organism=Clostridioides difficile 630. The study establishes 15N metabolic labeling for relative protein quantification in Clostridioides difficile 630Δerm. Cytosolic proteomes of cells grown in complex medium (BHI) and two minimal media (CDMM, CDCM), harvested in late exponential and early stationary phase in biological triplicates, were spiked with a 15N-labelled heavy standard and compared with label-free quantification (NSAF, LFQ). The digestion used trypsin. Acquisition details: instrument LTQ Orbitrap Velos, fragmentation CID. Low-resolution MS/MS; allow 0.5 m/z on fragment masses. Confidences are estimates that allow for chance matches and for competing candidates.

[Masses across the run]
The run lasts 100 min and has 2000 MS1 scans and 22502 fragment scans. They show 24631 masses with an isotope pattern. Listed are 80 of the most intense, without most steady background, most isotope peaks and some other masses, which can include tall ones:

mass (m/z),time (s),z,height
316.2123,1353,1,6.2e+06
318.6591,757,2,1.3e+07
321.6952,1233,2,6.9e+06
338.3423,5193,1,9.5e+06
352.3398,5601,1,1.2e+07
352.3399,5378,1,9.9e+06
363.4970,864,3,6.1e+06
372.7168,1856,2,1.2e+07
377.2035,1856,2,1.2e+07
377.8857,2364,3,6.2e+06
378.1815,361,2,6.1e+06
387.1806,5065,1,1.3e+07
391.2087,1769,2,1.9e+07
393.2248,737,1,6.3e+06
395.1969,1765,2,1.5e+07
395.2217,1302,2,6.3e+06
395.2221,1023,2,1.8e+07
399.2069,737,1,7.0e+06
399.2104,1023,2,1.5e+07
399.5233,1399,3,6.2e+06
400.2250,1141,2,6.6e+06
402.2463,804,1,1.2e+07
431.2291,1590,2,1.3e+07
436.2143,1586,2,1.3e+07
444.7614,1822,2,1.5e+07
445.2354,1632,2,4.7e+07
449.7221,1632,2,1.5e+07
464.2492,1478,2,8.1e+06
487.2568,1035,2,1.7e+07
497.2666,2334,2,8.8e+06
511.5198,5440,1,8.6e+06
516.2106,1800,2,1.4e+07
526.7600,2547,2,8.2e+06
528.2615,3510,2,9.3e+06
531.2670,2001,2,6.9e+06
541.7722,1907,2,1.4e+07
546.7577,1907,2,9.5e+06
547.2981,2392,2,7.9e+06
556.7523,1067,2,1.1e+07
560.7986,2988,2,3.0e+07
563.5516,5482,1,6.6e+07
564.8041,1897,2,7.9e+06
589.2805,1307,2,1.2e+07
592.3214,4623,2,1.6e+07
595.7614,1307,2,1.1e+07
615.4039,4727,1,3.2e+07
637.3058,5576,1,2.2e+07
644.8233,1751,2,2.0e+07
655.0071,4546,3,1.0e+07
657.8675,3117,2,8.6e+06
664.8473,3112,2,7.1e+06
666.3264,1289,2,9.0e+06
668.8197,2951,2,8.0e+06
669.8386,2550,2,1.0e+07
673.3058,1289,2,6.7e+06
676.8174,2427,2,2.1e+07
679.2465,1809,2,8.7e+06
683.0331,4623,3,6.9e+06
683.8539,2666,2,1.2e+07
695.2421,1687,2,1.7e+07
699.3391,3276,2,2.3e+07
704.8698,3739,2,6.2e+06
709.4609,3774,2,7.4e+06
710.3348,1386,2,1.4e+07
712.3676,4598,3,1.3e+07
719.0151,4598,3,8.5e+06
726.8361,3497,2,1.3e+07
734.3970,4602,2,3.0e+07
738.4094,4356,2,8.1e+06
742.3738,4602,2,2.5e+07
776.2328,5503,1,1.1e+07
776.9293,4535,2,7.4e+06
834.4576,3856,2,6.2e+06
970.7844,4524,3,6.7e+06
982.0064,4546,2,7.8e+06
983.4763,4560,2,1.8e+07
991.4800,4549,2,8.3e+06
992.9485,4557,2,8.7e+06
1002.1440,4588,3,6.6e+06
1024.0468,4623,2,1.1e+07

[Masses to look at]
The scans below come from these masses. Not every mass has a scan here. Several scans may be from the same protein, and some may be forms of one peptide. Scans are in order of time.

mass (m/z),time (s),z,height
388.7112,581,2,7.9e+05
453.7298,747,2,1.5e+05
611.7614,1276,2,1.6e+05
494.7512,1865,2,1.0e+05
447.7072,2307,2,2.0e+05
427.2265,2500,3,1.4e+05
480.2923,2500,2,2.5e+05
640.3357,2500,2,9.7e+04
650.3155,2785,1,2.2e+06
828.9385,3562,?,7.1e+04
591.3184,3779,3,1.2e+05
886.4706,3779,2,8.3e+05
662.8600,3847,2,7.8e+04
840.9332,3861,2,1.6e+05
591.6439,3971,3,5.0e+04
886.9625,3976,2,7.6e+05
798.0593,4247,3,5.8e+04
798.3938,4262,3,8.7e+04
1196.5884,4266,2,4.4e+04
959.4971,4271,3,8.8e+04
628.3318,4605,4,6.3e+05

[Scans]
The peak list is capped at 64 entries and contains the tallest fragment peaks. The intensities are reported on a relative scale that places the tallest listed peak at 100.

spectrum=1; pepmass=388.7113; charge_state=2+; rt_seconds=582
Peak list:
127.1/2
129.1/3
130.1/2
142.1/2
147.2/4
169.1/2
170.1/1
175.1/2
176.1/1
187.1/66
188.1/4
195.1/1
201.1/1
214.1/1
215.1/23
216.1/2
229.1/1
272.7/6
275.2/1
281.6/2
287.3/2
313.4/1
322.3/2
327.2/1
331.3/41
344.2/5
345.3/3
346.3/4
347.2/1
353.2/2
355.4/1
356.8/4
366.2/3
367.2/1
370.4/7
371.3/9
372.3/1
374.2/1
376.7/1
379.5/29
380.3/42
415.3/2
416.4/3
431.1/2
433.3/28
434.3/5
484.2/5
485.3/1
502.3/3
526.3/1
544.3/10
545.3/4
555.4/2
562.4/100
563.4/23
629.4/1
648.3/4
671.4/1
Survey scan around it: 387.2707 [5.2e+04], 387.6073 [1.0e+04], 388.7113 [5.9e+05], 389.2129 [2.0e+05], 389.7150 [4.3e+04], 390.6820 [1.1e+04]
Peptide candidates: {"DIDSAKK": "probable, 85%", "EVDSAKK": "unlikely, 5%"}
The evidence is split between these peptides.
Peaks accounted for (best match):
129.1  y1-H2O
147.2  y1
331.3  y6²⁺
344.2  b3
346.3  y3
379.5  precursor-H2O²⁺
416.4  y4-NH3
433.3  y4
434.3  y4+i
484.2  b5-H2O
485.3  b5-H2O+i
502.3  b5

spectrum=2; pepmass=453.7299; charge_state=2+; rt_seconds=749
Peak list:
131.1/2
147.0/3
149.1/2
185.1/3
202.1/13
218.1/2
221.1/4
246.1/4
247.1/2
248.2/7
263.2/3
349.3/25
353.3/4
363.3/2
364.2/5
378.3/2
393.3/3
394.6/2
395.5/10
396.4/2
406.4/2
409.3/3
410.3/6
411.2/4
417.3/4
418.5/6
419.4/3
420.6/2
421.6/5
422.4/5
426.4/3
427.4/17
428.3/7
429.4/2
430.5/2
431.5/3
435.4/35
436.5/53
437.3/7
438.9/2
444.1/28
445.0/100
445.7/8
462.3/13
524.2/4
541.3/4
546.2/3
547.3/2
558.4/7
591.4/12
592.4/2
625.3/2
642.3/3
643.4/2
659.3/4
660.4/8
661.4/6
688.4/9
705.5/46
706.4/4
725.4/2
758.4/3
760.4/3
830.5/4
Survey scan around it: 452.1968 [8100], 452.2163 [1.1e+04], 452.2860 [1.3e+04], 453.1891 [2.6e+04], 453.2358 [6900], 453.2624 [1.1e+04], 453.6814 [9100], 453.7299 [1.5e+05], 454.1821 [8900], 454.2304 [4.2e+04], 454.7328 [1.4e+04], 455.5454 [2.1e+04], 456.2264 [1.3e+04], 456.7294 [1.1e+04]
Peptide candidates: {"SNNEITTK": "confident, 99%"}
Peaks accounted for:
185.1  b2-NH3
202.1  b2
248.2  y2
349.3  y3
353.3  y6²⁺
410.3  y7²⁺
445.0  precursor-H2O²⁺
445.7  precursor-NH3²⁺
462.3  y4
541.3  b5-NH3
558.4  b5
591.4  y5
592.4  y5+i
642.3  b6-NH3
659.3  b6
688.4  y6-NH3
705.5  y6
706.4  y6+i
760.4  b7

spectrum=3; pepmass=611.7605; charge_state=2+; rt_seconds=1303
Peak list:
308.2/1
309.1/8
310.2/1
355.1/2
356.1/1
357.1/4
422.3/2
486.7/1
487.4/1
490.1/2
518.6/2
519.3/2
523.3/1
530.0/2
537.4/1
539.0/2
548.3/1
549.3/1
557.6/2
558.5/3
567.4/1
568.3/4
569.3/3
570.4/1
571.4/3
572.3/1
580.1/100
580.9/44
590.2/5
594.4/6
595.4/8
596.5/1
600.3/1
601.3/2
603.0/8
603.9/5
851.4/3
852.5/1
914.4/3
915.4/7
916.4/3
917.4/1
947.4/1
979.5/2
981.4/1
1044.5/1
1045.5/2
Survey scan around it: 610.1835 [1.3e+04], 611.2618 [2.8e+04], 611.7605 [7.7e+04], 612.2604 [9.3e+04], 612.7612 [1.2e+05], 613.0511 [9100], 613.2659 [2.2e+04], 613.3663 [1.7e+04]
Peptide candidates: no peptide assigned

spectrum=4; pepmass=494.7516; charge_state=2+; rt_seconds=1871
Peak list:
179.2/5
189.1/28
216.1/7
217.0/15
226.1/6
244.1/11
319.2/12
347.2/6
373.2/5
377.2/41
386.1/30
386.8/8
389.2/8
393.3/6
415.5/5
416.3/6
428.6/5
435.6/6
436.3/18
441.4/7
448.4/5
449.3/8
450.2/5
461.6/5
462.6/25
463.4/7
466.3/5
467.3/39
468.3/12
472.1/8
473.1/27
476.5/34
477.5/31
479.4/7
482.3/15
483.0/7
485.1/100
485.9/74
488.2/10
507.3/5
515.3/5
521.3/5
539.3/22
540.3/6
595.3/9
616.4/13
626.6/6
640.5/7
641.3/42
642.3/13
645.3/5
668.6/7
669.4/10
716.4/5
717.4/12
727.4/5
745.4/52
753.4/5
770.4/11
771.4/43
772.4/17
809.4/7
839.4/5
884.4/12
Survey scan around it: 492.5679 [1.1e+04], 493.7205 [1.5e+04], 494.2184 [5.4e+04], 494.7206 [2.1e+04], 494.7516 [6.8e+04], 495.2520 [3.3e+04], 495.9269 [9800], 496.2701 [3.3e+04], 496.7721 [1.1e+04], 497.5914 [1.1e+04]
Peptide candidates: {"NEENILEK": "probable, 85%"}
Peaks accounted for:
216.1  a2
226.1  b2-H2O
244.1  b2
389.2  y3
616.4  y5
727.4  y6-H2O
745.4  y6

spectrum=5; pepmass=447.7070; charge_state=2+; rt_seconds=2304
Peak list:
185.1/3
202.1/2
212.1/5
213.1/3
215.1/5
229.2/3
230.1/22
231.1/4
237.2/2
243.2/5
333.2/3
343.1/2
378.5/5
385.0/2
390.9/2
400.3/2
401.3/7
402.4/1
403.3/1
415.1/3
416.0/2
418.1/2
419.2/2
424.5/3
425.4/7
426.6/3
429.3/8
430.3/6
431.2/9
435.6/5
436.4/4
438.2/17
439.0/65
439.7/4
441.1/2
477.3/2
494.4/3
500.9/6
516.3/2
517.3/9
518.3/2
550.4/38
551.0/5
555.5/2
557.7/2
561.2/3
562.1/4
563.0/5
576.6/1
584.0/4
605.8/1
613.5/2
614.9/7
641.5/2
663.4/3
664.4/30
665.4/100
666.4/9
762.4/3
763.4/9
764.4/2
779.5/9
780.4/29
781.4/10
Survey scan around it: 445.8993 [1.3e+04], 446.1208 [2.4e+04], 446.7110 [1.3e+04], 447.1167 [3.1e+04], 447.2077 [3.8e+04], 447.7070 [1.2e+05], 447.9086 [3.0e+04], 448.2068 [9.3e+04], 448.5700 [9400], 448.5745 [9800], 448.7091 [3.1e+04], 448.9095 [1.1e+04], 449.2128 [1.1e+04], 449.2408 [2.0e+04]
Peptide candidates: not identified

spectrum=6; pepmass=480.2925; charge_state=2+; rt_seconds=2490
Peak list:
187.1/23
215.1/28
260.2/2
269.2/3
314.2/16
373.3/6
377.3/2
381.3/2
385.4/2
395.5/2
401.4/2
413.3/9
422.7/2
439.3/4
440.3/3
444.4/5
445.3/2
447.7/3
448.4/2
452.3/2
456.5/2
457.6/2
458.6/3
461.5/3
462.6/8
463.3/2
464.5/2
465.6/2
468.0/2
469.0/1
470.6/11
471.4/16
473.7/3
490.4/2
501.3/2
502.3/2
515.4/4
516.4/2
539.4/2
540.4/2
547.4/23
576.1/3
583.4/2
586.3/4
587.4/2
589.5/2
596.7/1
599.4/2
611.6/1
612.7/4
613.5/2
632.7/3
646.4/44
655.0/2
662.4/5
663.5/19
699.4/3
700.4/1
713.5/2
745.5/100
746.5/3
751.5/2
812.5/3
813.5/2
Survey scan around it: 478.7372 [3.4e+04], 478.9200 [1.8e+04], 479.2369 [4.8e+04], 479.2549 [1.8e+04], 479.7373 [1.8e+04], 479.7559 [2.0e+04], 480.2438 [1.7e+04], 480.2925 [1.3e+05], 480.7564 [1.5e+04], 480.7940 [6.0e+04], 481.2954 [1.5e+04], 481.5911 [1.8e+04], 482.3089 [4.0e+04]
Peptide candidates: {"TLVVGLTEK": "confident, 99%"}
Peaks accounted for:
187.1  a2
215.1  b2
314.2  b3
373.3  y7²⁺
377.3  y3
413.3  b4
471.4  precursor-H2O²⁺
490.4  y4
547.4  y5
646.4  y6
745.5  y7
746.5  y7+i

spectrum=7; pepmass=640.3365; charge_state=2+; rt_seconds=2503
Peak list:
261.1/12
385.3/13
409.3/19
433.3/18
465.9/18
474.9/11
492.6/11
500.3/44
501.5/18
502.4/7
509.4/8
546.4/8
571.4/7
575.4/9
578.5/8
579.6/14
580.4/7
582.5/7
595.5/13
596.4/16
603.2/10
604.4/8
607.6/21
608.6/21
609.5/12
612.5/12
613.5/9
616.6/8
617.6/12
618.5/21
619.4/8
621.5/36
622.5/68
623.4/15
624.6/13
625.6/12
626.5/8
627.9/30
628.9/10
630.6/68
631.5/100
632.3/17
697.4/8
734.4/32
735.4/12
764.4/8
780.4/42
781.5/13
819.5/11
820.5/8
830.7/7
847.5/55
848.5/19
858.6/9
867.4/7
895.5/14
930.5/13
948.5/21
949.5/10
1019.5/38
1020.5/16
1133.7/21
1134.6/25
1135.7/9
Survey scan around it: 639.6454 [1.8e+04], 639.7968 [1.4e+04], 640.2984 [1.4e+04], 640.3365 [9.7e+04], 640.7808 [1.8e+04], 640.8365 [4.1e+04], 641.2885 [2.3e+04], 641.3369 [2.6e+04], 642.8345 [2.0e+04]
Peptide candidates: {"RLDDAYITANK": "confident, 99%"}
Peaks accounted for:
261.1  y2
385.3  b3
433.3  y4
474.9  b8²⁺
500.3  b4
546.4  y5
571.4  b5
631.5  precursor-H2O²⁺
734.4  b6
735.4  b6+i
780.4  y7
781.5  y7+i
819.5  a7
847.5  b7
848.5  b7+i
895.5  y8
930.5  b8-H2O
948.5  b8
949.5  b8+i
1019.5  b9
1020.5  b9+i
1133.7  b10

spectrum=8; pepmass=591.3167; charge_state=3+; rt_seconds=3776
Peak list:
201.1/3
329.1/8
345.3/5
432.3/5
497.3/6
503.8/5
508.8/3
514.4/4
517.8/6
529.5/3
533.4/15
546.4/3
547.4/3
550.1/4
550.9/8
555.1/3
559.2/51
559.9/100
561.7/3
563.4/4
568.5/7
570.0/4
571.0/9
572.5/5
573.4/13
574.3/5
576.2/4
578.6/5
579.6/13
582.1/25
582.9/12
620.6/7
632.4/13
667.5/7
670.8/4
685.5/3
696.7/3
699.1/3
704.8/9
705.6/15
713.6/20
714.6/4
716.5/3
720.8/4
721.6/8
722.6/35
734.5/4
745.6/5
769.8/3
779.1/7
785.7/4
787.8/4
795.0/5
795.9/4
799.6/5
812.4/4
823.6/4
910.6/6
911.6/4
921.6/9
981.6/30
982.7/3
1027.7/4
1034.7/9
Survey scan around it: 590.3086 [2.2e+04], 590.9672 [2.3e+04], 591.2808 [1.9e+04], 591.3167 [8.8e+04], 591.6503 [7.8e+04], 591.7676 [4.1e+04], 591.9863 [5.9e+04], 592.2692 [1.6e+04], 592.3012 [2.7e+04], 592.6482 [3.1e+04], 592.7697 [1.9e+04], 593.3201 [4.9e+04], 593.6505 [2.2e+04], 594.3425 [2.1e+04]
Peptide candidates: {"NTIPFDPNGALVTSGIR": "confident, 99%"}
Peaks accounted for:
329.1  b3
345.3  y3
432.3  y4
533.4  y5
571.0  b11²⁺
573.4  b5
574.3  b5+i
632.4  y6
705.6  b14-H2O²⁺
713.6  y14-H2O²⁺
722.6  y14²⁺
745.6  y7
779.1  y15²⁺
1027.7  b10

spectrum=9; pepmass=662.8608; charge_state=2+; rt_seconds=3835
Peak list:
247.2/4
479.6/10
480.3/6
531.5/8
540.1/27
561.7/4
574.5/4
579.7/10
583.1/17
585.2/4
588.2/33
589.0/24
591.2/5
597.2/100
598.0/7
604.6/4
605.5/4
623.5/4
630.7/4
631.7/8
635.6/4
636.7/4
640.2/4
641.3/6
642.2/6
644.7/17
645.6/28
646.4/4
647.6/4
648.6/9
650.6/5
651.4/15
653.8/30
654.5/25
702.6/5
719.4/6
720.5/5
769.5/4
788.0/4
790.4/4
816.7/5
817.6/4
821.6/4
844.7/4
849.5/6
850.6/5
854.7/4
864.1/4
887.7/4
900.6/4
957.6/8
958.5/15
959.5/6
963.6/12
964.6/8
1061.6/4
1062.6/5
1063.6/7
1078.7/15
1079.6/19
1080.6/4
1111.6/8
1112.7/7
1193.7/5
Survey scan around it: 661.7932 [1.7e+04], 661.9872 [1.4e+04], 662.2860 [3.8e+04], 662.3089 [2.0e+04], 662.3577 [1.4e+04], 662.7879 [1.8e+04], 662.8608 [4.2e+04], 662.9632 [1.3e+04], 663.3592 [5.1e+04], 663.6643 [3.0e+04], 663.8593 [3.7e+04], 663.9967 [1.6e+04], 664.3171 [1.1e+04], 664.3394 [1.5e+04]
Peptide candidates: unknown

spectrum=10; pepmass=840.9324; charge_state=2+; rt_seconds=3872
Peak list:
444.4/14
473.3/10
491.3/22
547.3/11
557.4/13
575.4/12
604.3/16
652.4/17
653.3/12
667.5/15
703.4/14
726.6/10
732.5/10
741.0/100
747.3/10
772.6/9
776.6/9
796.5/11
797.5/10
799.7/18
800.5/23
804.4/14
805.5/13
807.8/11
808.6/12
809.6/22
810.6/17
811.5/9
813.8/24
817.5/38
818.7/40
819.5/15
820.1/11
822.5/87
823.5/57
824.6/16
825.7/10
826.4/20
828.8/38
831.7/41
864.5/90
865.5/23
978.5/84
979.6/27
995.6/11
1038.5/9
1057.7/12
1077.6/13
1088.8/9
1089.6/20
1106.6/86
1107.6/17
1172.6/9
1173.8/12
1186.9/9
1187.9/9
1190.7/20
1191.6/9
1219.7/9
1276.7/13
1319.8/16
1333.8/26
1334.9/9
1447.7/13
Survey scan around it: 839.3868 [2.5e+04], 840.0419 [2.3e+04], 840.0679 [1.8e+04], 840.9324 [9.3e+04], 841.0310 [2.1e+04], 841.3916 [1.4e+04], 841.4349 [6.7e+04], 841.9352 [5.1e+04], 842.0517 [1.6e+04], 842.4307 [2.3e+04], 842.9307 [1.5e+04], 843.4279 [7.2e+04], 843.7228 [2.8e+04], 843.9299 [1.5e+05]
Peptide candidates: {"SLFGGIQNPYLEQSK": "confident, 99%"}
Peaks accounted for:
444.4  b5-H2O
473.3  y4-H2O
491.3  y4
547.3  a6
557.4  b6-H2O
575.4  b6
604.3  y5
667.5  y12²⁺
703.4  b7
741.0  y13²⁺
800.5  b8-NH3
817.5  b8
831.7  precursor-H2O²⁺
864.5  y7
865.5  y7+i
978.5  y8
979.6  y8+i
1077.6  b10
1106.6  y9
1107.6  y9+i
1172.6  b11-H2O
1190.7  b11
1191.6  b11+i
1219.7  y10
1276.7  y11
1319.8  b12
1333.8  y12
1334.9  y12+i
1447.7  b13

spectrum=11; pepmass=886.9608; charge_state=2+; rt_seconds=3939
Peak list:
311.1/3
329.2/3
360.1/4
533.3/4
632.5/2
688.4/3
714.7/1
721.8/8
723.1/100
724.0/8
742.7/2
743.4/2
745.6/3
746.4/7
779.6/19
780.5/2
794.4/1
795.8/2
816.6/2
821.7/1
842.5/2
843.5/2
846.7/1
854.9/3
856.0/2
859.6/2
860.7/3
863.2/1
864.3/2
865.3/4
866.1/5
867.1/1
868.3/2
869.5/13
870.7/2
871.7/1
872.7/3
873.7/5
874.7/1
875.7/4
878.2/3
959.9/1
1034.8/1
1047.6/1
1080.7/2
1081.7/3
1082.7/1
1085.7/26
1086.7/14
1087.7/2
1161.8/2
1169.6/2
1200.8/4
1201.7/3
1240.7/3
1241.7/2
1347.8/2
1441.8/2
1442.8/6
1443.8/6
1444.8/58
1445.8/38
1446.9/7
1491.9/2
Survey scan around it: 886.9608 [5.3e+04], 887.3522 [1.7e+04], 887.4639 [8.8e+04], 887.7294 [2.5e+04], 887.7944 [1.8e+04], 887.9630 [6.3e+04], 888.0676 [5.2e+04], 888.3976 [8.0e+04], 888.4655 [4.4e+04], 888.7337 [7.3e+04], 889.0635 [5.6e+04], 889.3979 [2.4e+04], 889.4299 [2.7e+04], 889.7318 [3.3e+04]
Relative to scan 8, the neutral mass is about 0.98 Da heavier. Shared peaks include scan 8's b3, y5, y6, y7 and y14²⁺.
Peptide candidates: {"NTIPFDPN(deam)GALVTSGIR": "probable, 95%"}
Peaks accounted for:
329.2  b3
533.3  y5
632.5  y6
688.4  b6
723.1  y14²⁺
745.6  y7
779.6  y15²⁺
816.6  y8
873.7  y9
874.7  y9+i
878.2  precursor-H2O²⁺
1085.7  y11
1086.7  y11+i
1200.8  y12
1201.7  y12+i
1240.7  b12
1241.7  b12+i
1444.8  y14
1445.8  y14+i

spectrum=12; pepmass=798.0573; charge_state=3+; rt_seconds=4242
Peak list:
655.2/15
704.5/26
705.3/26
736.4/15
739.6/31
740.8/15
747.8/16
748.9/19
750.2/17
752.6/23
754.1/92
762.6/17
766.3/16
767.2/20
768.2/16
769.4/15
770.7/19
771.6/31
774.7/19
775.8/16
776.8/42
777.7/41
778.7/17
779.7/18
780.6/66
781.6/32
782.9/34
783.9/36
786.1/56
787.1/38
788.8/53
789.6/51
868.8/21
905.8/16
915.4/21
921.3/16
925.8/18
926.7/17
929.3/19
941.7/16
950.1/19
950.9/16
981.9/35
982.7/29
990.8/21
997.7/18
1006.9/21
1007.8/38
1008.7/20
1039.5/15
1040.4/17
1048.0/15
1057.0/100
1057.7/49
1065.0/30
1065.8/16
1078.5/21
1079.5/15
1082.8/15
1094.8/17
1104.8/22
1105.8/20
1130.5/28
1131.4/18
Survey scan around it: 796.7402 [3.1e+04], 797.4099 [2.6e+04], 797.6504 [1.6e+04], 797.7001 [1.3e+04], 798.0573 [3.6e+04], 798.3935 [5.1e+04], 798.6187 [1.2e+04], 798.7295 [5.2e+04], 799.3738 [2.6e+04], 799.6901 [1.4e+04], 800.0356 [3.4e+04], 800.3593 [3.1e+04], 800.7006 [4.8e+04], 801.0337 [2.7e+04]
Peptide candidates: {"TLVVGLTEKYPLYEEYNVM(ox)D": "confident, 99%"}
Peaks accounted for:
739.6  b13²⁺
786.1  y6
868.8  b15²⁺
905.8  y14²⁺
915.4  y7
941.7  b9
950.1  b16²⁺
990.8  y16²⁺
1057.0  b18²⁺
1078.5  y8
1079.5  y8+i
1104.8  b10

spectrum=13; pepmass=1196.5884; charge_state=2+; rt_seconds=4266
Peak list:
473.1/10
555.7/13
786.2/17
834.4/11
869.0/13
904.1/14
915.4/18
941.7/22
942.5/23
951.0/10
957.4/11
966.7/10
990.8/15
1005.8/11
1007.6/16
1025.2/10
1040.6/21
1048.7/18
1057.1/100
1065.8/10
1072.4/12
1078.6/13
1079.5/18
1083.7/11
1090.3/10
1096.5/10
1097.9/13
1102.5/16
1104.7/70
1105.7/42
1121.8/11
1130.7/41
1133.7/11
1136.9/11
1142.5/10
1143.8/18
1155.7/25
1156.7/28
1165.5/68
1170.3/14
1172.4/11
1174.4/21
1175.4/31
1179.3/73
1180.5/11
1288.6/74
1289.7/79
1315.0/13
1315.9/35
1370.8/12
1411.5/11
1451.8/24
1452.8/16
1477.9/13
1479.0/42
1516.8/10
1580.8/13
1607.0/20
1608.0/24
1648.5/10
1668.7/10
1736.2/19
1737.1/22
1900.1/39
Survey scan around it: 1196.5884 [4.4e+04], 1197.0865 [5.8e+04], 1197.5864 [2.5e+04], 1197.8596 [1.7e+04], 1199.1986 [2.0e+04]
Same neutral mass as scan 12, in a different charge state and at about the same time. Shared peaks include scan 12's b9, b10, y6, y7, y8 and y16²⁺.
Peptide candidates: {"TLVVGLTEKYPLYEEYNVM(ox)D": "probable, 90%"}
Peaks accounted for:
786.2  y6
915.4  y7
941.7  b9
990.8  y16²⁺
1078.6  y8
1104.7  b10
1105.7  b10+i
1288.6  y10
1315.0  b12
1451.8  y11
1452.8  y11+i
1477.9  b13
1607.0  b14
1608.0  b14+i

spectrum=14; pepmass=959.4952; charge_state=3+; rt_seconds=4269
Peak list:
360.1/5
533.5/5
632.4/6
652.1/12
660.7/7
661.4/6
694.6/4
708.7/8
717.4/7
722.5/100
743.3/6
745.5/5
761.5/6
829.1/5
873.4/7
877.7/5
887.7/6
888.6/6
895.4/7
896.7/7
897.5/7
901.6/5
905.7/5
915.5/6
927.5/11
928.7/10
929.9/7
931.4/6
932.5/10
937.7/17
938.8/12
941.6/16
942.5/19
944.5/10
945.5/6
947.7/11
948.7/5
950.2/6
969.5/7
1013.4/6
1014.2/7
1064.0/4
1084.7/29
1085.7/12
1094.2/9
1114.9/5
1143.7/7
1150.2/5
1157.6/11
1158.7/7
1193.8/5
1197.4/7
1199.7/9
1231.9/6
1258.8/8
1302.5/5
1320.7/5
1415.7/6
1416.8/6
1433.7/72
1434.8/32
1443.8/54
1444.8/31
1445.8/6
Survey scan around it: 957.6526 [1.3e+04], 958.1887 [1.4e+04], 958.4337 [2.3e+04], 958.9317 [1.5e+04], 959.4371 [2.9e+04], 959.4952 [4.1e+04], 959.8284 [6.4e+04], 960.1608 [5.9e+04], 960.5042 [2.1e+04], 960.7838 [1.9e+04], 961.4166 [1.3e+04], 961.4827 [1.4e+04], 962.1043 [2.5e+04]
Against scan 8, this peptide measures about 1104.54 Da heavier. Recurring here: that scan's y5, y6, y7 and y14²⁺. Shifted by that mass: scan 8's b3 to 1433.7 (b13 here).
Peptide candidates: {"LDDAYITANKNTIPFDPNGALVTSGIR": "confident, 99%"}
Peaks accounted for:
533.5  y5
632.4  y6
652.1  b12-H2O²⁺
717.4  b13²⁺
722.5  y14²⁺
745.5  y7
941.6  y18-H2O²⁺
969.5  y10-H2O
1084.7  y11
1085.7  y11+i
1150.2  y22²⁺
1199.7  y12
1231.9  y23²⁺
1320.7  b12
1415.7  b13-H2O
1433.7  b13
1434.8  b13+i
1443.8  y14
1444.8  y14+i

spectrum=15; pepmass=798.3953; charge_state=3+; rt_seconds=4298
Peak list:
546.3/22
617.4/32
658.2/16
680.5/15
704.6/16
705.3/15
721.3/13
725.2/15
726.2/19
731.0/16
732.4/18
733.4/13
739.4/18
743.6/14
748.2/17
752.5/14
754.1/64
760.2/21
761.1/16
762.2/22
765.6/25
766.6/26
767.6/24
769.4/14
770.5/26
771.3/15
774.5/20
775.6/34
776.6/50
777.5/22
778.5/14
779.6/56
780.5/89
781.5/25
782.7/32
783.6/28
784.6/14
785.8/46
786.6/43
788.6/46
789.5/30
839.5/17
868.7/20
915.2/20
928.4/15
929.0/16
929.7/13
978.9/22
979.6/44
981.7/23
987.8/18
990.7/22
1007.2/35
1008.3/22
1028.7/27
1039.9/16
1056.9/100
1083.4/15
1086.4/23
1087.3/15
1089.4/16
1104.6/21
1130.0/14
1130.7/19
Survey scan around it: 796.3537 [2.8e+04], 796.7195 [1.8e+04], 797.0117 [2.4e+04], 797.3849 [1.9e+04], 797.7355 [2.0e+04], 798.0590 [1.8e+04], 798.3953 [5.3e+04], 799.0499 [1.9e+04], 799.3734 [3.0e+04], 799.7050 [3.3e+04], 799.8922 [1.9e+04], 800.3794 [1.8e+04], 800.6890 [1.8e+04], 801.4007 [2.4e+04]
Peptide candidates: {"TLVVGLTEKYPLYEEYNVM(ox)D isolated at M+1": "confident, 99%"}
Peaks accounted for:
658.2  b12²⁺
739.4  b13²⁺
868.7  b15²⁺
915.2  y7
990.7  y16²⁺
1007.2  b17²⁺
1056.9  b18²⁺
1104.6  b10

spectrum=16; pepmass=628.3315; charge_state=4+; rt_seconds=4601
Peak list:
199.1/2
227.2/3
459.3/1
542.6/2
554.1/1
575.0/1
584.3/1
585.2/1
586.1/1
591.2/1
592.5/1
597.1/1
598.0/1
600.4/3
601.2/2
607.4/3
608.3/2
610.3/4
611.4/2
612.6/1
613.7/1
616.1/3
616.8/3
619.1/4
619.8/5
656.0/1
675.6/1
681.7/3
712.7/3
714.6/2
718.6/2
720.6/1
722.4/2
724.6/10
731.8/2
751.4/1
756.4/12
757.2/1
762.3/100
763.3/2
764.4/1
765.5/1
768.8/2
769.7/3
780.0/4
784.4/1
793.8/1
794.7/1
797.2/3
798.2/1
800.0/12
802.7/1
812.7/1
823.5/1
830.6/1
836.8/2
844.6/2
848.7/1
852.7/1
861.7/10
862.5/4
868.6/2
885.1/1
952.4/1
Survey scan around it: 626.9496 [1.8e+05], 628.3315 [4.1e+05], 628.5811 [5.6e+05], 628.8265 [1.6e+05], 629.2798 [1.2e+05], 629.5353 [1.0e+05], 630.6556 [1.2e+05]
Peptide candidates: {"LLLEELKEDEKSPYTNYQIGK": "confident, 99%"}
Peaks accounted for:
199.1  a2
227.2  b2
681.7  y17³⁺
722.4  y6
724.6  y18³⁺
756.4  y19-H2O³⁺ or y19-NH3³⁺
762.3  y19³⁺
800.0  y20³⁺

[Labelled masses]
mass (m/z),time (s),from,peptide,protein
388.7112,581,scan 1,DIDSAKK,-
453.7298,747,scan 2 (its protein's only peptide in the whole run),SNNEITTK,bglA (rests on one peptide)
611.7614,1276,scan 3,not assigned,-
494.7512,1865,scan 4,NEENILEK,Glycosyltransferase (Q18CX6)
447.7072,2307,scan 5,not assigned,-
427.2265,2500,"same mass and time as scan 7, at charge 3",RLDDAYITANK,glyA
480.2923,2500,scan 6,TLVVGLTEK,glyA
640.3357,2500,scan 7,RLDDAYITANK,glyA
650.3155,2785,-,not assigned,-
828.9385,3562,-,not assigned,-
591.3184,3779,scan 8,NTIPFDPNGALVTSGIR,glyA
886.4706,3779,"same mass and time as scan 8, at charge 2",NTIPFDPNGALVTSGIR,glyA
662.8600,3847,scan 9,not assigned,-
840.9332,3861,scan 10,SLFGGIQNPYLEQSK,bglA4
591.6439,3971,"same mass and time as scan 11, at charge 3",NTIPFDPN(deam)GALVTSGIR,glyA
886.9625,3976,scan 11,NTIPFDPN(deam)GALVTSGIR,glyA
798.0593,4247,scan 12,TLVVGLTEKYPLYEEYNVM(ox)D,glyA
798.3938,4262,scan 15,TLVVGLTEKYPLYEEYNVM(ox)D isolated at M+1,glyA
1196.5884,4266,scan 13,TLVVGLTEKYPLYEEYNVM(ox)D,glyA
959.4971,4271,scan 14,LDDAYITANKNTIPFDPNGALVTSGIR,glyA
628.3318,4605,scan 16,LLLEELKEDEKSPYTNYQIGK,Glycosyltransferase (Q18CX6)

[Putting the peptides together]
- Scans 4 and 16: 2 peptides of Glycosyltransferase (CD630_02400, Q18CX6). These scans cover residues 11-18 and 186-206 of its 713 residues.
- Scans 6, 7, 8, 11, 12, 13, 14 and 15: 5 peptides of Serine hydroxymethyltransferase (glyA, Q183G0). These scans cover residues 331-358 and 395-414 of its 414 residues.